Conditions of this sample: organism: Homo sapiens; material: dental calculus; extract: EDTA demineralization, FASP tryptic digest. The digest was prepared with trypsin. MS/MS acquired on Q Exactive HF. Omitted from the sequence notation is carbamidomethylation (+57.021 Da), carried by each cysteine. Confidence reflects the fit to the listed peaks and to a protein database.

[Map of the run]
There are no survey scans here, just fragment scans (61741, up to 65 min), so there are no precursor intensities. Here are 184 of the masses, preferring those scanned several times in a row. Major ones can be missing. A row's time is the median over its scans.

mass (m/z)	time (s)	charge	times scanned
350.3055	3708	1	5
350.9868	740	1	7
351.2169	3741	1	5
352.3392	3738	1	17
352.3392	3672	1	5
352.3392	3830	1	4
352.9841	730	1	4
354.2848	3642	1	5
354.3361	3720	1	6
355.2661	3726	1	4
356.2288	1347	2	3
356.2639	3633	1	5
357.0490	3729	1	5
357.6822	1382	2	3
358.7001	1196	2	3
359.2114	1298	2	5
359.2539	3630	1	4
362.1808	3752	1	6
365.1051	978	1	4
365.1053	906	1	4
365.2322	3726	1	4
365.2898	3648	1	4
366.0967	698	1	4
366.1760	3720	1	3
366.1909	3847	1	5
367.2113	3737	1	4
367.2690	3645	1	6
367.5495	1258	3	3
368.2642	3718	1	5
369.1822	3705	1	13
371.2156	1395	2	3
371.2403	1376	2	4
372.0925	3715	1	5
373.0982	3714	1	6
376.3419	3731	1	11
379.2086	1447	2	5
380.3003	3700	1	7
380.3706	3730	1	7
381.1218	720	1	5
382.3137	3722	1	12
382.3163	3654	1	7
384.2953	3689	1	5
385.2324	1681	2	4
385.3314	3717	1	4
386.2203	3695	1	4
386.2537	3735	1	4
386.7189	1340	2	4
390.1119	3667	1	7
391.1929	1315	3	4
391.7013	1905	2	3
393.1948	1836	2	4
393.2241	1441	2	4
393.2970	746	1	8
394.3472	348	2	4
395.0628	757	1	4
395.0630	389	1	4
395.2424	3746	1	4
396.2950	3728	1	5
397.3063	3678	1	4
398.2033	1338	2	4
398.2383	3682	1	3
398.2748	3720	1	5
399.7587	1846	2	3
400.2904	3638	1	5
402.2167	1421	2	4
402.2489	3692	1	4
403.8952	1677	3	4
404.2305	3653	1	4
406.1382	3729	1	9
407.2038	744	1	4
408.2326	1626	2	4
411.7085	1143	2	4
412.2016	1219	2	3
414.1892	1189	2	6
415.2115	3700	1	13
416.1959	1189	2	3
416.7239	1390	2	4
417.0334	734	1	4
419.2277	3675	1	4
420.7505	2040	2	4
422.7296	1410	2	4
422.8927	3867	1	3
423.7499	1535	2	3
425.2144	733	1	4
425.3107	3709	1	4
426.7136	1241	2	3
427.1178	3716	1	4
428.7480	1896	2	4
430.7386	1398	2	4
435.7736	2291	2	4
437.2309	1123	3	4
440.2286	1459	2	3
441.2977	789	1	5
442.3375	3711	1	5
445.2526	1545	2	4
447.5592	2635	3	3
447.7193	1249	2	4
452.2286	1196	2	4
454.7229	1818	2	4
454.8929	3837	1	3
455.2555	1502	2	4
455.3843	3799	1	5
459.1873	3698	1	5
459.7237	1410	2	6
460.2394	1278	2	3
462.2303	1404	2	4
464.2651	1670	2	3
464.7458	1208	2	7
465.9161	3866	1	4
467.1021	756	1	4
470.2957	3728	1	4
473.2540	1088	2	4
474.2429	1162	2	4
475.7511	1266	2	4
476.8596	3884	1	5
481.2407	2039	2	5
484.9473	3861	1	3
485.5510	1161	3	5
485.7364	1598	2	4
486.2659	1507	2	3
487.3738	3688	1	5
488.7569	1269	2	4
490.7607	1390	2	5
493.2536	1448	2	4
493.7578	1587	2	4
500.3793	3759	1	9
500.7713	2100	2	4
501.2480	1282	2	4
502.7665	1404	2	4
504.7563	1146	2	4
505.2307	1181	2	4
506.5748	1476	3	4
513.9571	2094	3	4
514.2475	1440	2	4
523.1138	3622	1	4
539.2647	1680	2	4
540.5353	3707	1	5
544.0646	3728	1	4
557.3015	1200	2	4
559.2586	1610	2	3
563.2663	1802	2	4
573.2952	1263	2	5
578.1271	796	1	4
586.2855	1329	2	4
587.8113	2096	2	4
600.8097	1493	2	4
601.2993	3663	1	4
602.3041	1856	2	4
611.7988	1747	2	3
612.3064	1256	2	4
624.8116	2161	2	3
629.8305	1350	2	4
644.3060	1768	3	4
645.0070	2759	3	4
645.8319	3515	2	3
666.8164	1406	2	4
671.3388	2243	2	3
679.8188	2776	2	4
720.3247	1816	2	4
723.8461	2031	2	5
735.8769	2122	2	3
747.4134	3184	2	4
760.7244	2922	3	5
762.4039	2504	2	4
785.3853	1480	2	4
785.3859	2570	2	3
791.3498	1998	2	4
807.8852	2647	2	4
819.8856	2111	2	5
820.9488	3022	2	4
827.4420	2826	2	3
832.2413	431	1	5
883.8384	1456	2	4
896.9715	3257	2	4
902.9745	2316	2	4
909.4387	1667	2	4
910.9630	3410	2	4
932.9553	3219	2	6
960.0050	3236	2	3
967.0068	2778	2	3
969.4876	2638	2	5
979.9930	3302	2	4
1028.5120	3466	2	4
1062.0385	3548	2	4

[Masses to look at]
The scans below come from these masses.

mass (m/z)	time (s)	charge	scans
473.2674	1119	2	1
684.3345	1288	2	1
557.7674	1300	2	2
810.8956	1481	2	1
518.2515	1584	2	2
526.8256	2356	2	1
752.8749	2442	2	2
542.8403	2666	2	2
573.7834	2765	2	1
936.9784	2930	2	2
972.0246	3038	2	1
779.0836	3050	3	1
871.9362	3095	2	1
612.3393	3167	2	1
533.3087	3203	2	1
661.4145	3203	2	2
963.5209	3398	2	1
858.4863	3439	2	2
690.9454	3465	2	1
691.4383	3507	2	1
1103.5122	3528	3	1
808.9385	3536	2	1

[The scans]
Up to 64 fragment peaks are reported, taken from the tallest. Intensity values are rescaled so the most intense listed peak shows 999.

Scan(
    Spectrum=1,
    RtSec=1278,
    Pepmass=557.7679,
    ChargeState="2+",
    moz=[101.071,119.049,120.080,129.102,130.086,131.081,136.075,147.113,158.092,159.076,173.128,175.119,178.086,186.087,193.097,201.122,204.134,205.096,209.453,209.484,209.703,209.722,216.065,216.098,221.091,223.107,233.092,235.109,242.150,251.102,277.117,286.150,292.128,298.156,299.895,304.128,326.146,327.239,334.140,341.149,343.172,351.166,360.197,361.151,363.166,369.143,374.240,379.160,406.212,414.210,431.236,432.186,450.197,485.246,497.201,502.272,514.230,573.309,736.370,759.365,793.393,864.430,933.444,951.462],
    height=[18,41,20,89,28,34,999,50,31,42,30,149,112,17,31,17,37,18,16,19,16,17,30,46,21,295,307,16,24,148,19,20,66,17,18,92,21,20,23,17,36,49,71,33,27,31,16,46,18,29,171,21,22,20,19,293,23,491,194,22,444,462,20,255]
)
Ranking:
1) YSAGYAAAGQR (0.99)
Annotated peaks: 175.119 y1, 360.197 y3, 431.236 y4, 502.272 y5, 573.309 y6, 736.370 y7, 793.393 y8, 864.430 y9, 951.462 y10, 251.102 b2, 379.160 b4, 158.092 y1-17, 286.150 y2-17, 343.172 y3-17, 414.210 y4-17, 485.246 y5-17, 933.444 y10-18, 233.092 b2-18, 304.128 b3-18, 361.151 b4-18, 223.107 a2, 351.166 a4, 131.081 internal-SA-28, 159.076 internal-SA, 186.087 internal-GQ, 193.097 internal-GY-28, 216.098 internal-SAG, 221.091 internal-GY, 235.109 internal-YA, 292.128 internal-AGY, 363.166 internal-AGYA, 101.071 Q immonium, 136.075 Y immonium

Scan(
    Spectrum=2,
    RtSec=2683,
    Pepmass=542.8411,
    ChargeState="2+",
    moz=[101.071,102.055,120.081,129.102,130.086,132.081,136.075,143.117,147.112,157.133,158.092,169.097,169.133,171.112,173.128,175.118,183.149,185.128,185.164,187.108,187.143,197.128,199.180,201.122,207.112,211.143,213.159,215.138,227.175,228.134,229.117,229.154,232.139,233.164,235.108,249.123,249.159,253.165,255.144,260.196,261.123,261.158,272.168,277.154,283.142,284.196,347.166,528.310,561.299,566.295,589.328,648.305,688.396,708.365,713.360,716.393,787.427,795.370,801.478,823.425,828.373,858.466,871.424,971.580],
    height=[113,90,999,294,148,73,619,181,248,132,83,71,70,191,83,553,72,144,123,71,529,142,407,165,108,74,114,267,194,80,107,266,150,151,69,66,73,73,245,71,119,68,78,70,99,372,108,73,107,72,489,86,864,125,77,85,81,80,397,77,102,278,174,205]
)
Ranking:
1) LGLIVSEVVR (0.99)
Annotated peaks: 175.118 y1, 589.328 y5, 688.396 y6, 801.478 y7, 971.580 y9, 171.112 b2, 284.196 b3, 158.092 y1-17, 143.117 a2, 102.055 E immonium

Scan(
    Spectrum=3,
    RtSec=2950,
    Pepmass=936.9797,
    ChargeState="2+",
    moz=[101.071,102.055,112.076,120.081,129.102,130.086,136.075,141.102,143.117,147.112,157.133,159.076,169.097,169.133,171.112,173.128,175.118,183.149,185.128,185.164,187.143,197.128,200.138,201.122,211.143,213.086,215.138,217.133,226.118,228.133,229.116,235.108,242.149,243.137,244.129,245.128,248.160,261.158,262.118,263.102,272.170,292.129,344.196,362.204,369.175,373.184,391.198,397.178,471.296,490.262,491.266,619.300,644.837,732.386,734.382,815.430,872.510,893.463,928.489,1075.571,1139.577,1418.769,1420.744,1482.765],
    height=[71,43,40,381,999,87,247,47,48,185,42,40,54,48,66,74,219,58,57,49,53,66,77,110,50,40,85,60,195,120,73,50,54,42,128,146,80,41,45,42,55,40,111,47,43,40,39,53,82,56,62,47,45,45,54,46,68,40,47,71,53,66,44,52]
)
Ranking:
1) FN(deam)KPFVFLM(ox)IEQNTK (0.98)
Annotated peaks: 147.112 y1, 248.160 y2, 362.204 y3, 490.262 y4, 619.300 y5, 732.386 y6, 1139.577 y9, 1482.765 y12, 263.102 b2, 391.198 b3, 734.382 b6, 129.102 y1-18, 130.086 y1-17, 344.196 y3-18, 815.430 y7-64, 1075.571 y9-64, 1418.769 y12-64, 373.184 b3-18, 235.108 a2, 491.266 internal-PFVF, 101.071 Q immonium, 102.055 E immonium, 120.081 F immonium

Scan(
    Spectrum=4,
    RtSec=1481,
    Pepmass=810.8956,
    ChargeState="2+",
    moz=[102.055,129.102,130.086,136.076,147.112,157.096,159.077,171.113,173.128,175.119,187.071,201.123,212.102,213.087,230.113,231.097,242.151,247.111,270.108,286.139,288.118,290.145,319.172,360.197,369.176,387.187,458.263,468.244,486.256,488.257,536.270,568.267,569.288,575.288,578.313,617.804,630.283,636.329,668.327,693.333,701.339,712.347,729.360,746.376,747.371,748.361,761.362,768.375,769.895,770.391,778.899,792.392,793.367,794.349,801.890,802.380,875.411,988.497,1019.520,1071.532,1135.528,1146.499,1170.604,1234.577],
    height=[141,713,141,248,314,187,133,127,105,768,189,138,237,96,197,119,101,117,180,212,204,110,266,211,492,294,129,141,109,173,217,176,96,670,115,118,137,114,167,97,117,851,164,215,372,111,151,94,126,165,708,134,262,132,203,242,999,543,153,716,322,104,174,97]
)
Ranking:
1) VGETVM(ox)IYHSQANR (0.99)
Annotated peaks: 175.119 y1, 360.197 y3, 488.257 y4, 575.288 y5, 712.347 y6, 875.411 y7, 988.497 y8, 1135.528 y9, 568.267 y9^2, 617.804 y10^2, 668.327 y11^2, 761.362 y13^2, 157.096 b2, 286.139 b3, 387.187 b4, 486.256 b5, 746.376 b7, 1071.532 y9-64, 536.270 y9-64^2, 1170.604 y10-64, 636.329 y11-64^2, 729.360 y13-64^2, 369.176 b4-18, 468.244 b5-18, 569.288 b6-64, 129.102 a2, 458.263 a5, 778.899 parent-64^2, 801.890 parent-18^2, 802.380 parent-17^2, 159.077 internal-GE-28, 173.128 internal-TV-28, 187.071 internal-GE, 201.123 internal-TV, 213.087 internal-ET-18, 231.097 internal-ET, 247.111 internal-VM(ox), 270.108 internal-GET-18, 288.118 internal-GET, 102.055 E immonium, 136.076 Y immonium

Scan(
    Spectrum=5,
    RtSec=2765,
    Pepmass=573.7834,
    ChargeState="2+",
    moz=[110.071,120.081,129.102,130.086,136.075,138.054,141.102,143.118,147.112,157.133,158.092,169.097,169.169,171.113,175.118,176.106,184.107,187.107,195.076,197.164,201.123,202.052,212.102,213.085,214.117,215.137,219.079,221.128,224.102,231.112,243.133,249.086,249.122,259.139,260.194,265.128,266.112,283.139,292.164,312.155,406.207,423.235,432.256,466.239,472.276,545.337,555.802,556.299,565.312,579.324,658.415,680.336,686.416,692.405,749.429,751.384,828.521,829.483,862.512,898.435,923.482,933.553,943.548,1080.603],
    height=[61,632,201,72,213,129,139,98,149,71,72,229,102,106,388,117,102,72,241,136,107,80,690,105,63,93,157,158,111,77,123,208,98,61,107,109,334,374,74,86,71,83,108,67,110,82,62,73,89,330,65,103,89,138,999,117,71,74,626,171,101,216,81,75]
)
Ranking:
1) FTFADVAGYR (0.99)
Annotated peaks: 175.118 y1, 466.239 y4, 565.312 y5, 680.336 y6, 751.384 y7, 898.435 y8, 249.122 b2, 158.092 y1-17, 231.112 b2-18, 221.128 a2, 120.081 F immonium, 136.075 Y immonium

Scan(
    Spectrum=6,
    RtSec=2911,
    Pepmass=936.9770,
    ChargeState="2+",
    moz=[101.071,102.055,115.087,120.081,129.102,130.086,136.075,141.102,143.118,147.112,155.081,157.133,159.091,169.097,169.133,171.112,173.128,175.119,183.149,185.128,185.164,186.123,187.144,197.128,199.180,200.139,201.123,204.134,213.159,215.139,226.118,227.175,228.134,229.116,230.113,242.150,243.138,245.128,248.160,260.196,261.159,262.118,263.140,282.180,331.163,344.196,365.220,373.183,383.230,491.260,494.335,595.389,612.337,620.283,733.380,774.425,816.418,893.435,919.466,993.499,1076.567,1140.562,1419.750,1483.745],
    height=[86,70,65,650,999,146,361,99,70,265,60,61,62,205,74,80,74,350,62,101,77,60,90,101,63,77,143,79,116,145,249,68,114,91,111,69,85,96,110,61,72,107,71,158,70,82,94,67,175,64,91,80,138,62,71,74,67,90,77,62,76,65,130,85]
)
Ranking:
1) FNKPFVFLM(ox)IEQ(deam)NTK (0.75)
2) FNKPFVFLM(ox)IEQN(deam)TK (0.20)
The doubt is over which residue is modified.
Annotated peaks, taking the likeliest candidate: 147.112 y1, 248.160 y2, 620.283 y5, 733.380 y6, 993.499 y8, 1140.562 y9, 1483.745 y12, 262.118 b2, 129.102 y1-18, 130.086 y1-17, 344.196 y3-18, 1076.567 y9-64, 1419.750 y12-64, 373.183 b3-17, 102.055 E immonium, 120.081 F immonium

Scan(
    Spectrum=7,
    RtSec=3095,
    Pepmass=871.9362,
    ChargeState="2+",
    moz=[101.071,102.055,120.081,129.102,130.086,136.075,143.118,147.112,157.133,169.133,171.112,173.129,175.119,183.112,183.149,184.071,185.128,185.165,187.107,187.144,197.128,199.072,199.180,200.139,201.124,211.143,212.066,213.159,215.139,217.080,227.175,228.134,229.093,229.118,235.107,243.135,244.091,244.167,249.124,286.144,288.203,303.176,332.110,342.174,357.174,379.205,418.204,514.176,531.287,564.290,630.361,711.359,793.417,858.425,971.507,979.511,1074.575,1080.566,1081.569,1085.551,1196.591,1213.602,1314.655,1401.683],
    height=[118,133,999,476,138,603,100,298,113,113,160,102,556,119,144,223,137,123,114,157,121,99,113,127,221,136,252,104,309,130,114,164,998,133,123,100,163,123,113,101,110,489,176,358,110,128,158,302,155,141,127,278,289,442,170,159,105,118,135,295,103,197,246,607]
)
Ranking:
1) NNISTQNLFFNAGFR (0.99)
Annotated peaks: 175.119 y1, 379.205 y3, 564.290 y5, 711.359 y6, 858.425 y7, 971.507 y8, 1085.551 y9, 1213.602 y10, 1314.655 y11, 1401.683 y12, 229.093 b2, 342.174 b3, 1196.591 y10-17, 212.066 b2-17, 173.129 internal-IS-28, 183.112 internal-IS-18, 200.139 internal-NI-28, 201.124 internal-IS, 228.134 internal-NI, 101.071 Q immonium, 120.081 F immonium

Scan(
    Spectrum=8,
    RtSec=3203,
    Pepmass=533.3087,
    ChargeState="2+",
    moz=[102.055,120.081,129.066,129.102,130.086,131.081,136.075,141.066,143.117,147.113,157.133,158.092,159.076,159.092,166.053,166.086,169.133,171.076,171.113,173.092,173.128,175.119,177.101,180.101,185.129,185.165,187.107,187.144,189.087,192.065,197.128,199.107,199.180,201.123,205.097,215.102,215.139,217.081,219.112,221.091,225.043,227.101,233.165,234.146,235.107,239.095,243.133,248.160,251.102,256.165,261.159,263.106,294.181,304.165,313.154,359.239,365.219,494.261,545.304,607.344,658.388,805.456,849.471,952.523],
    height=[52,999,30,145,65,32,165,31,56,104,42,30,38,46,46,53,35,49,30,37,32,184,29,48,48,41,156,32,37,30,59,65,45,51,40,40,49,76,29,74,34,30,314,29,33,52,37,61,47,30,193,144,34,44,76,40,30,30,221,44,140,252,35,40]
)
Ranking:
1) LFFIGEALR (0.99)
Annotated peaks: 175.119 y1, 359.239 y3, 545.304 y5, 658.388 y6, 805.456 y7, 952.523 y8, 261.159 b2, 158.092 y1-17, 233.165 a2, 143.117 internal-IG-28, 157.133 internal-AL-28, 171.113 internal-IG, 185.129 internal-AL, 102.055 E immonium, 120.081 F immonium

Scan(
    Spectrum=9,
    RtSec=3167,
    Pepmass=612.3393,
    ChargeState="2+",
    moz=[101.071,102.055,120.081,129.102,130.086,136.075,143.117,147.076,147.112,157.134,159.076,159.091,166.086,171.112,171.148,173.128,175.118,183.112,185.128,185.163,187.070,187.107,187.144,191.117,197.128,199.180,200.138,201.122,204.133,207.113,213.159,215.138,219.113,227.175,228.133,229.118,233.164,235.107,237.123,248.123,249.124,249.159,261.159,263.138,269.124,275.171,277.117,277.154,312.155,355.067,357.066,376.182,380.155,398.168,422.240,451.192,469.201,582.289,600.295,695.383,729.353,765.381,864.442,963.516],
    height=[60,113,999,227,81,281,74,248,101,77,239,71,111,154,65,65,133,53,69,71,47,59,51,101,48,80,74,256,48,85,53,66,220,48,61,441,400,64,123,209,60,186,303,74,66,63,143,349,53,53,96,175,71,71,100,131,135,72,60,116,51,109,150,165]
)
Ranking:
1) FLVVDEVFGAK (0.99)
Annotated peaks: 147.112 y1, 275.171 y3, 422.240 y4, 765.381 y7, 864.442 y8, 963.516 y9, 261.159 b2, 129.102 y1-18, 130.086 y1-17, 200.138 y2-18, 201.122 y2-17, 233.164 a2, 102.055 E immonium, 120.081 F immonium

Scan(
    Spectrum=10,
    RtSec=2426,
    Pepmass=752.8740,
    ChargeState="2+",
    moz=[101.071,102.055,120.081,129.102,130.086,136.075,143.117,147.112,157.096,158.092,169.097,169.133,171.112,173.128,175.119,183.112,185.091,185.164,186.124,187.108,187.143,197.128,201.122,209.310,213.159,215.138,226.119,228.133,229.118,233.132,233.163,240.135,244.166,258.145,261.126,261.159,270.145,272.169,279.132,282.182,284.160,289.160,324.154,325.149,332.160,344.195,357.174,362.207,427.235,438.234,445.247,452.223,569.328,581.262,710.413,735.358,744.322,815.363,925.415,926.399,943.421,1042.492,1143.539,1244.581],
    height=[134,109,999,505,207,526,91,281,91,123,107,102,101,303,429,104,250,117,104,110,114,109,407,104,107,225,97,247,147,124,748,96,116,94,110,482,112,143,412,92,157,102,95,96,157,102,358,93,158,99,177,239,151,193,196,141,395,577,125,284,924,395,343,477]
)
Ranking:
1) LFTTVQAYEYGGR (0.99)
Annotated peaks: 175.119 y1, 289.160 y3, 452.223 y4, 581.262 y5, 744.322 y6, 815.363 y7, 943.421 y8, 1042.492 y9, 1143.539 y10, 1244.581 y11, 261.159 b2, 362.207 b3, 158.092 y1-17, 925.415 y8-18, 926.399 y8-17, 344.195 b3-18, 445.247 b4-18, 233.163 a2, 173.128 internal-TV-28, 183.112 internal-TV-18, 201.122 internal-TV, 228.133 internal-VQ, 101.071 Q immonium, 102.055 E immonium, 120.081 F immonium, 136.075 Y immonium

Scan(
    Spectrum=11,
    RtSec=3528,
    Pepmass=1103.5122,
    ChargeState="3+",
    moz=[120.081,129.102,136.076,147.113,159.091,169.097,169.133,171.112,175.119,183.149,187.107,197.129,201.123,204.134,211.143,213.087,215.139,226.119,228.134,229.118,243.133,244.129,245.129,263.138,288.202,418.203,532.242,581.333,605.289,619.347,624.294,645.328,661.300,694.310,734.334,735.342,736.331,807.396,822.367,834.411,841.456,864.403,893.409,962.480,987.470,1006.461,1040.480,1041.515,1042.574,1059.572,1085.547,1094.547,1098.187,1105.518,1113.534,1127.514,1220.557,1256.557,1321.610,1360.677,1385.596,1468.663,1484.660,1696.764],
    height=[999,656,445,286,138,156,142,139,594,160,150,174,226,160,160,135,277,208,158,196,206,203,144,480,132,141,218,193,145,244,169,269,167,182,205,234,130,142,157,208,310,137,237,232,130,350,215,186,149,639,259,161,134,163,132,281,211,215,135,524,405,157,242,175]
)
Ranking:
1) RGATGYEVGDVDTFIDKVEESFAQFENER (0.99)
Annotated peaks: 175.119 y1, 418.203 y3, 694.310 y5, 822.367 y6, 893.409 y7, 1040.480 y8, 1127.514 y9, 1256.557 y10, 1385.596 y11, 1484.660 y12, 864.403 y14^2, 735.342 b7, 834.411 b8, 1006.461 b10, 1105.518 b11, 1220.557 b12, 1321.610 b13, 661.300 b13^2, 1468.663 b14, 1696.764 b16, 962.480 b18^2, 734.334 y12-17^2, 201.123 internal-EV-28, 229.118 internal-EV, 244.129 internal-DK, 120.081 F immonium, 136.076 Y immonium

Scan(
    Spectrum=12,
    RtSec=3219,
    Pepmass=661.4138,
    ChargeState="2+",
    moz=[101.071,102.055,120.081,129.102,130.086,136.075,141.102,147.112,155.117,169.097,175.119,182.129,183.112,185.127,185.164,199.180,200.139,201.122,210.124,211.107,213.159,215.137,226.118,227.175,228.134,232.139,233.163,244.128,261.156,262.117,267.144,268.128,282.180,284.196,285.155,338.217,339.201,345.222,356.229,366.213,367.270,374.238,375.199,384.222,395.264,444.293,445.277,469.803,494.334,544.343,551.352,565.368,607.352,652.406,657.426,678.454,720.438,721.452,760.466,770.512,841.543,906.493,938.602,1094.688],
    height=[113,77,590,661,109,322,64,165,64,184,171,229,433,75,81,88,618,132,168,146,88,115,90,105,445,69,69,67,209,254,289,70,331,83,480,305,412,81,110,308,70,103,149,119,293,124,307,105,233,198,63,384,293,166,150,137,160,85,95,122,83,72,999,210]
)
Ranking:
1) QVGVPALLVALNK (0.99)
Annotated peaks: 147.112 y1, 261.156 y2, 374.238 y3, 445.277 y4, 544.343 y5, 657.426 y6, 770.512 y7, 841.543 y8, 938.602 y9, 469.803 y9^2, 1094.688 y11, 228.134 b2, 285.155 b3, 384.222 b4, 129.102 y1-18, 130.086 y1-17, 244.128 y2-17, 356.229 y3-18, 210.124 b2-18, 211.107 b2-17, 267.144 b3-18, 268.128 b3-17, 366.213 b4-18, 760.466 b8-18, 101.071 a1, 200.139 a2, 652.406 parent-18^2, 141.102 internal-PA-28, 169.097 internal-PA, 185.127 internal-AL, 185.164 internal-LV-28, 199.180 internal-LL-28, 213.159 internal-LV, 227.175 internal-LL, 282.180 internal-PAL, 284.196 internal-LVA, 395.264 internal-PALL, 494.334 internal-PALLV, 565.368 internal-PALLVA

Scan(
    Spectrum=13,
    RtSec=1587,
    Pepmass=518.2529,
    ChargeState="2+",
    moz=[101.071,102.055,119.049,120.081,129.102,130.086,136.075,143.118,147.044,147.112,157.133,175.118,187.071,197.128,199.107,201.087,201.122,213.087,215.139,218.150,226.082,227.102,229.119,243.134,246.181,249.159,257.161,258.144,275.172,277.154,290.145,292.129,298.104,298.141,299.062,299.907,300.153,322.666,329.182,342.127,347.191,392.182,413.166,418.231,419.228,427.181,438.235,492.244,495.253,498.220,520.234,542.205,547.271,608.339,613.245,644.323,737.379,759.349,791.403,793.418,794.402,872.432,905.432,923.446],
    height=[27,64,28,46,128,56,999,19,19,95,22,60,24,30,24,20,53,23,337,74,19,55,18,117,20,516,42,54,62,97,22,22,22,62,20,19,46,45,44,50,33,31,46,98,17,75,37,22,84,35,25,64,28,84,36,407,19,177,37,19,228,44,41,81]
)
Ranking:
1) YLDPEAEAK (0.99)
Annotated peaks: 147.112 y1, 218.150 y2, 347.191 y3, 418.231 y4, 547.271 y5, 644.323 y6, 322.666 y6^2, 759.349 y7, 872.432 y8, 277.154 b2, 392.182 b3, 129.102 y1-18, 130.086 y1-17, 201.122 y2-17, 329.182 y3-18, 249.159 a2, 199.107 internal-PE-28, 201.087 internal-EA, 213.087 internal-DP, 227.102 internal-PE, 229.119 internal-LD, 298.141 internal-PEA, 342.127 internal-DPE, 413.166 internal-DPEA, 427.181 internal-PEAE, 498.220 internal-PEAEA, 102.055 E immonium, 136.075 Y immonium

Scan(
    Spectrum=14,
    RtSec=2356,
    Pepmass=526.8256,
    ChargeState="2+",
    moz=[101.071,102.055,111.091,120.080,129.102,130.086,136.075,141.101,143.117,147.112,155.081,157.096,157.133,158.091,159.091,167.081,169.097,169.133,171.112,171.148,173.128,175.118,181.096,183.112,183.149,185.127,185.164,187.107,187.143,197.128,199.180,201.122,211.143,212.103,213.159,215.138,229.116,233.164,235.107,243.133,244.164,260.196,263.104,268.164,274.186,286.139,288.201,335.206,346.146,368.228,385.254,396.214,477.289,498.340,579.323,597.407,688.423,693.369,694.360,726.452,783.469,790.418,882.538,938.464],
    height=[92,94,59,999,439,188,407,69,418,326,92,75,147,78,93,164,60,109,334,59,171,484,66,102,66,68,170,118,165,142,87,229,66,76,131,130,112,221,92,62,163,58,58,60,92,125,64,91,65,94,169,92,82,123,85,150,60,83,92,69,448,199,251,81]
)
Ranking:
1) AVPGEVIPIR selected as M+2 (0.99)
Annotated peaks: 175.118 y1, 288.201 y2, 385.254 y3, 498.340 y4, 597.407 y5, 726.452 y6, 783.469 y7, 171.112 b2, 268.164 b3, 158.091 y1-17, 368.228 y3-17, 143.117 a2, 286.139 internal-GEV, 102.055 E immonium

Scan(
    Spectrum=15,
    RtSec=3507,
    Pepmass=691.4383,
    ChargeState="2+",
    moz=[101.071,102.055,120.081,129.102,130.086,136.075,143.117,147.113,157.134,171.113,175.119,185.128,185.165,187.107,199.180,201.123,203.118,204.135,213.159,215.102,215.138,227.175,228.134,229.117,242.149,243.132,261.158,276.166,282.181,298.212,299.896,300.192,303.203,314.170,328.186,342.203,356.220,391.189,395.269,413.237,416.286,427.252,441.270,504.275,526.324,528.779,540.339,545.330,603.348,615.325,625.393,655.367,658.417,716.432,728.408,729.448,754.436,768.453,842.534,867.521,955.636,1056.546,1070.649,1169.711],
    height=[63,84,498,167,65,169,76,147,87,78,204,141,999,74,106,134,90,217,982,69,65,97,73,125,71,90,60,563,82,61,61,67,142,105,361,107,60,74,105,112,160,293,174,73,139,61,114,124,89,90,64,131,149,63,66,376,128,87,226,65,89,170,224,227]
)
Ranking:
1) VLVN(deam)LIALELVGK (0.99)
Annotated peaks: 147.113 y1, 204.135 y2, 303.203 y3, 416.286 y4, 545.330 y5, 658.417 y6, 729.448 y7, 842.534 y8, 1070.649 y10, 1169.711 y11, 213.159 b2, 427.252 b4, 540.339 b5, 129.102 y1-18, 130.086 y1-17, 187.107 y2-17, 356.220 y7-18^2, 185.165 a2, 157.134 internal-IA-28, 185.128 internal-IA, 199.180 internal-LI-28, 201.123 internal-N(deam)L-28, 215.102 internal-VN(deam), 215.138 internal-LE-28, 227.175 internal-LI, 229.117 internal-N(deam)L, 243.132 internal-LE, 298.212 internal-LIA, 314.170 internal-ALE, 328.186 internal-LVN(deam), 342.203 internal-N(deam)LI, 413.237 internal-N(deam)LIA, 441.270 internal-LVN(deam)L, 102.055 E immonium

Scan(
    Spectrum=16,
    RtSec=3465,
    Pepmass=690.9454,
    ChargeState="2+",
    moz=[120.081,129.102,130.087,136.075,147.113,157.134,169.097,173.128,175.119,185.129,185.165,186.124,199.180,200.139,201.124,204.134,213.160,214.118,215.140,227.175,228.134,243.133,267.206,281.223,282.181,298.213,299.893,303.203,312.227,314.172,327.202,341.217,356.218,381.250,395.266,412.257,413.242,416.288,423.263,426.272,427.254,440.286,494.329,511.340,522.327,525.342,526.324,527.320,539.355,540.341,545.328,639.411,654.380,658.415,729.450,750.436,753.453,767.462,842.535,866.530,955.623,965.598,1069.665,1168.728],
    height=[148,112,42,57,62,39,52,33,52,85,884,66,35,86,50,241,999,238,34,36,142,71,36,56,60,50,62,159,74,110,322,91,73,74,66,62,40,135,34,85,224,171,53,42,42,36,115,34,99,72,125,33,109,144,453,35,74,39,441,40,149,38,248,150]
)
Compared with scan 15, the neutral mass is about 0.99 Da lighter. Shared peaks include that scan's y1, y2, y3, y4, y5, y6, y7 and y8. Shifted by that mass: scan 15's b4 to 426.272, b5 to 539.355, y10 to 1069.665, y11 to 1168.728.
Ranking:
1) VLVNLIALELVGK (0.99)
Annotated peaks: 147.113 y1, 204.134 y2, 303.203 y3, 416.288 y4, 545.328 y5, 658.415 y6, 729.450 y7, 842.535 y8, 955.623 y9, 1069.665 y10, 1168.728 y11, 213.160 b2, 312.227 b3, 426.272 b4, 539.355 b5, 965.598 b9, 129.102 y1-18, 130.087 y1-17, 186.124 y2-18, 527.320 y5-18, 526.324 y10-18^2, 522.327 b5-17, 185.165 a2, 157.134 internal-IA-28, 185.129 internal-IA, 199.180 internal-LI-28, 200.139 internal-NL-28, 214.118 internal-VN, 215.140 internal-LE-28, 227.175 internal-LI, 228.134 internal-NL, 243.133 internal-LE, 298.213 internal-LIA, 314.172 internal-ALE, 327.202 internal-LVN, 341.217 internal-NLI, 356.218 internal-LEL, 412.257 internal-NLIA, 427.254 internal-IALE, 440.286 internal-LVNL

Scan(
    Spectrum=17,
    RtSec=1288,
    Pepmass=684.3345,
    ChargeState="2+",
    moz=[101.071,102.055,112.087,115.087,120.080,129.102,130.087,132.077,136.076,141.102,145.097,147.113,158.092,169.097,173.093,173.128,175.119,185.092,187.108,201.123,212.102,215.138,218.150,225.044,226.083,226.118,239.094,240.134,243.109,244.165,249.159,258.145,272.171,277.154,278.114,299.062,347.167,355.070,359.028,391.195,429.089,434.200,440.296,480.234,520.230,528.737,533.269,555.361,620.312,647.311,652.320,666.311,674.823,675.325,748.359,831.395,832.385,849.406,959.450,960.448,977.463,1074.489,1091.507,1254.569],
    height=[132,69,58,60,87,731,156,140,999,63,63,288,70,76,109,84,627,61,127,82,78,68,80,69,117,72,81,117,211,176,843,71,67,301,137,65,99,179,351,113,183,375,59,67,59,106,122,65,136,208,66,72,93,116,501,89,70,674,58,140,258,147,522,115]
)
Ranking:
1) IYNQTTNVSGDR (0.99)
Annotated peaks: 175.119 y1, 347.167 y3, 434.200 y4, 533.269 y5, 647.311 y6, 748.359 y7, 849.406 y8, 977.463 y9, 1091.507 y10, 1254.569 y11, 277.154 b2, 391.195 b3, 158.092 y1-17, 831.395 y8-18, 832.385 y8-17, 959.450 y9-18, 480.234 y9-18^2, 1074.489 y10-17, 249.159 a2, 675.325 parent-18^2, 169.097 internal-VS-18, 187.108 internal-VS, 243.109 internal-NQ, 278.114 internal-YN, 101.071 Q immonium, 112.087 R-17 immonium, 136.076 Y immonium

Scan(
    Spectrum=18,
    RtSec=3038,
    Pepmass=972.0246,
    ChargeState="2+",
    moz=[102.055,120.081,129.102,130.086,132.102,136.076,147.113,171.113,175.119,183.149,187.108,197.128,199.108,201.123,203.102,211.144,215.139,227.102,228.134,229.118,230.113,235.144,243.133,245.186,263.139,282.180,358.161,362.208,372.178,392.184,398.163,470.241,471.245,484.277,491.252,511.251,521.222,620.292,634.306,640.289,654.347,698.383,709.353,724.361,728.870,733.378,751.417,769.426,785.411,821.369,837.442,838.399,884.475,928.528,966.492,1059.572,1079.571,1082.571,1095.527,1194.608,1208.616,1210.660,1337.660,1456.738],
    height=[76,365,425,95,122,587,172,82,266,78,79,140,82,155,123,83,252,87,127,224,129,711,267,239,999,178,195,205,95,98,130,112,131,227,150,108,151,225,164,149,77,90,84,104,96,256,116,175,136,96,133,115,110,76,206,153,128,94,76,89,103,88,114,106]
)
Ranking:
1) VYVEELKPTPEGNLEIL (0.99)
Annotated peaks: 132.102 y1, 245.186 y2, 884.475 y8, 1082.571 y10, 1210.660 y11, 263.139 b2, 362.208 b3, 491.252 b4, 620.292 b5, 733.378 b6, 1059.572 b9, 1456.738 b13, 728.870 b13^2, 785.411 b14^2, 235.144 a2, 358.161 internal-VEE, 372.178 internal-EEL, 392.184 internal-YVE, 471.245 internal-VEEL, 511.251 internal-PEGNL, 521.222 internal-YVEE, 640.289 internal-PEGNLE, 102.055 E immonium, 136.076 Y immonium

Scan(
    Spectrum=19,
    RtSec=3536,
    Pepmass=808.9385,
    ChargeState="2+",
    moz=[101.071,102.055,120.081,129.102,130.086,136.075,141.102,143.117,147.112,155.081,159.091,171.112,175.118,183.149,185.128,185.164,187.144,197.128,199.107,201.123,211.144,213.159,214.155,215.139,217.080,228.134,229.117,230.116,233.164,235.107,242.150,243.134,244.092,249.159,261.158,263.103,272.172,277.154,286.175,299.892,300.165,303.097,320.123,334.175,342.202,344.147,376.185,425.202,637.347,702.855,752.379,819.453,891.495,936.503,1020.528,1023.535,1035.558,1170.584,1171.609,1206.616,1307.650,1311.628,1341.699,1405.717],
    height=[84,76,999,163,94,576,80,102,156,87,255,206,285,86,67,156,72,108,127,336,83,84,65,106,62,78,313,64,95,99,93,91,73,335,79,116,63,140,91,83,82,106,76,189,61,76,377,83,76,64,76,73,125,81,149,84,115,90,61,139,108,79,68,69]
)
Ranking:
1) LVPTWEDLEVFLR (0.99)
Annotated peaks: 175.118 y1, 891.495 y7, 1020.528 y8, 1206.616 y9, 1307.650 y10, 702.855 y11^2, 213.159 b2, 185.164 a2, 342.202 internal-LEV, 376.185 internal-EVF, 102.055 E immonium, 120.081 F immonium, 159.091 W immonium

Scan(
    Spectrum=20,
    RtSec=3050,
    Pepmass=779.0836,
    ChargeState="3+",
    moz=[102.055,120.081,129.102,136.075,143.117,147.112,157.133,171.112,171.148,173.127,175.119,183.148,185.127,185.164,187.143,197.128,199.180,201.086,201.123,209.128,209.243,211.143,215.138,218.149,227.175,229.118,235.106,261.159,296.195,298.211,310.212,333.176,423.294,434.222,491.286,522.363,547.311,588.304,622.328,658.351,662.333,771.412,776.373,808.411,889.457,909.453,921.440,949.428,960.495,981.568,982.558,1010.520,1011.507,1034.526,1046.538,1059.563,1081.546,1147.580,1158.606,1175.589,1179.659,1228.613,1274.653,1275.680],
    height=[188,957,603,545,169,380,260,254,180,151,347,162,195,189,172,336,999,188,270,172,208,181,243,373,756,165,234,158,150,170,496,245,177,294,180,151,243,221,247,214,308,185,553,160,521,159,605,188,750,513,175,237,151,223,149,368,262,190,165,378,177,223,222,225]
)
Ranking:
1) NTVVVMTSNIGSAEIQRLSADK selected as M+2 (0.50)
Annotated peaks: 147.112 y1, 333.176 y3, 960.495 y18^2, 1059.563 b10, 1274.653 b13, 129.102 y1-18, 102.055 E immonium

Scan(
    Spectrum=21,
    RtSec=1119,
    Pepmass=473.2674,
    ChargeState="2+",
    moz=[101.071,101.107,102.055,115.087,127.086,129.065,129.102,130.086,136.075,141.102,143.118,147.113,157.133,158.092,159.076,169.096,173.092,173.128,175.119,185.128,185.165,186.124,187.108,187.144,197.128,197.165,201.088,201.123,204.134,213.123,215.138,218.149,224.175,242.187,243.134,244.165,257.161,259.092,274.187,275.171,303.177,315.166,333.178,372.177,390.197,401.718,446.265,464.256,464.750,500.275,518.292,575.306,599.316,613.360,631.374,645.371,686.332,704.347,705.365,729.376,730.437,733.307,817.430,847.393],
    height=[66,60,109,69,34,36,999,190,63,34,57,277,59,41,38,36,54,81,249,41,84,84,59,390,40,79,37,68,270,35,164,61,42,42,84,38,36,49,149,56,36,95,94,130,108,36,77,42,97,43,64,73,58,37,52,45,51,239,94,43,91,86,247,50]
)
Ranking:
1) KLELEGEK (0.75)
2) KIEEGELK (0.10)
More than one sequence is compatible with the scan.
Annotated peaks, taking the likeliest candidate: 147.113 y1, 333.178 y3, 575.306 y5, 704.347 y6, 817.430 y7, 242.187 b2, 613.360 b5, 129.102 y1-18, 130.086 y1-17, 315.166 y3-18, 686.332 y6-18, 224.175 b2-18, 101.107 a1, 464.256 parent-18^2, 464.750 parent-17^2, 372.177 internal-ELE, 102.055 E immonium

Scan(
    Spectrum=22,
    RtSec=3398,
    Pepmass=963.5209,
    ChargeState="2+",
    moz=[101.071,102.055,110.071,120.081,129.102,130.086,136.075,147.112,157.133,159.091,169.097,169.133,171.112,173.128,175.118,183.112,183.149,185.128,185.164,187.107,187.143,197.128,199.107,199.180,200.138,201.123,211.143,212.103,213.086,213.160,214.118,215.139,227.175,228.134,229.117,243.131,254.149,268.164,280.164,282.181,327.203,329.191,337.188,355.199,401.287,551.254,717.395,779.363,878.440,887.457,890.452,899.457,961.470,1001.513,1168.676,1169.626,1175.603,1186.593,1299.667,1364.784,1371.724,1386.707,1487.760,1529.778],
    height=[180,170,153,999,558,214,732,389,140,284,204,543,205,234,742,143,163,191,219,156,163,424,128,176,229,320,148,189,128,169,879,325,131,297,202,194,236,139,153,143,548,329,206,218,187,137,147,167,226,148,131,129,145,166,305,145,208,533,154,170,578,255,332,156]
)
Ranking:
1) VTPVGTPVTLEDFLQPGR (0.90)
Annotated peaks: 175.118 y1, 329.191 y3, 717.395 y6, 961.470 y8, 1175.603 y10, 1371.724 y12, 1529.778 y14, 201.123 b2, 183.112 b2-18, 280.164 b3-18, 173.128 a2, 254.149 internal-PVG, 355.199 internal-TPVG, 101.071 Q immonium, 102.055 E immonium, 120.081 F immonium

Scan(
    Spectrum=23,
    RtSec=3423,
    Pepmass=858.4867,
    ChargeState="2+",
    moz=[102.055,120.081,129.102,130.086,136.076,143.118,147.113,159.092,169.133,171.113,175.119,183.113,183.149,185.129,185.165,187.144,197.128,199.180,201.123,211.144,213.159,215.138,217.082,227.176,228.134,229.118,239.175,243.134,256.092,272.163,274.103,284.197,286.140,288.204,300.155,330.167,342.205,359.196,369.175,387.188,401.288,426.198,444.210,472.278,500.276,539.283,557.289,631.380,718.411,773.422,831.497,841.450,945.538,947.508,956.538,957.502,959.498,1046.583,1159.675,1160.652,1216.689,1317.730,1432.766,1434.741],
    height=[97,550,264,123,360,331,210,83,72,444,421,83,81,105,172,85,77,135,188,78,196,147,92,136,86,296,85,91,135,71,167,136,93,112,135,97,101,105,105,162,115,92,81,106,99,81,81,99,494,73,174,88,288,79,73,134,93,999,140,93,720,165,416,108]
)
Ranking:
1) GLLDTGITNISTELLR (0.99)
Annotated peaks: 175.119 y1, 288.204 y2, 401.288 y3, 631.380 y5, 718.411 y6, 831.497 y7, 945.538 y8, 1046.583 y9, 1159.675 y10, 1216.689 y11, 1317.730 y12, 1432.766 y13, 773.422 y14^2, 171.113 b2, 284.197 b3, 500.276 b5, 557.289 b6, 539.283 b6-18, 143.118 a2, 472.278 a5, 183.113 internal-IS-18, 187.144 internal-IT-28, 197.128 internal-IT-18, 199.180 internal-LL-28, 201.123 internal-IS, 215.138 internal-IT, 217.082 internal-DT, 227.176 internal-LL, 228.134 internal-NI, 229.118 internal-LD, 243.134 internal-EL, 256.092 internal-DTG-18, 272.163 internal-TGI, 274.103 internal-DTG, 330.167 internal-LDT, 342.205 internal-LLD, 387.188 internal-LDTG, 102.055 E immonium

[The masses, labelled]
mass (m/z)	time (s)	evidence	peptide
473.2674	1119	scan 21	KLELEGEK (uncertain)
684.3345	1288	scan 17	IYNQTTNVSGDR
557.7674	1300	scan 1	YSAGYAAAGQR
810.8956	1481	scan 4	VGETVM(ox)IYHSQANR
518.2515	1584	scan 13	YLDPEAEAK
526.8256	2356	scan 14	AVPGEVIPIR selected as M+2
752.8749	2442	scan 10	LFTTVQAYEYGGR
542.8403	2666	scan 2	LGLIVSEVVR
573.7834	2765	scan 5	FTFADVAGYR
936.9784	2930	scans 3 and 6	FN(deam)KPFVFLM(ox)IEQNTK
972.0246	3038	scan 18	VYVEELKPTPEGNLEIL
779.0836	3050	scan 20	NTVVVMTSNIGSAEIQRLSADK selected as M+2 (only a guess)
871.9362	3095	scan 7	NNISTQNLFFNAGFR
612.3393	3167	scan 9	FLVVDEVFGAK
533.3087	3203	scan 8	LFFIGEALR
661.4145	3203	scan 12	QVGVPALLVALNK
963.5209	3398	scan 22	VTPVGTPVTLEDFLQPGR
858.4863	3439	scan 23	GLLDTGITNISTELLR
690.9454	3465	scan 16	VLVNLIALELVGK
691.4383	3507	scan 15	VLVN(deam)LIALELVGK
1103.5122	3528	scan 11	RGATGYEVGDVDTFIDKVEESFAQFENER
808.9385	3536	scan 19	LVPTWEDLEVFLR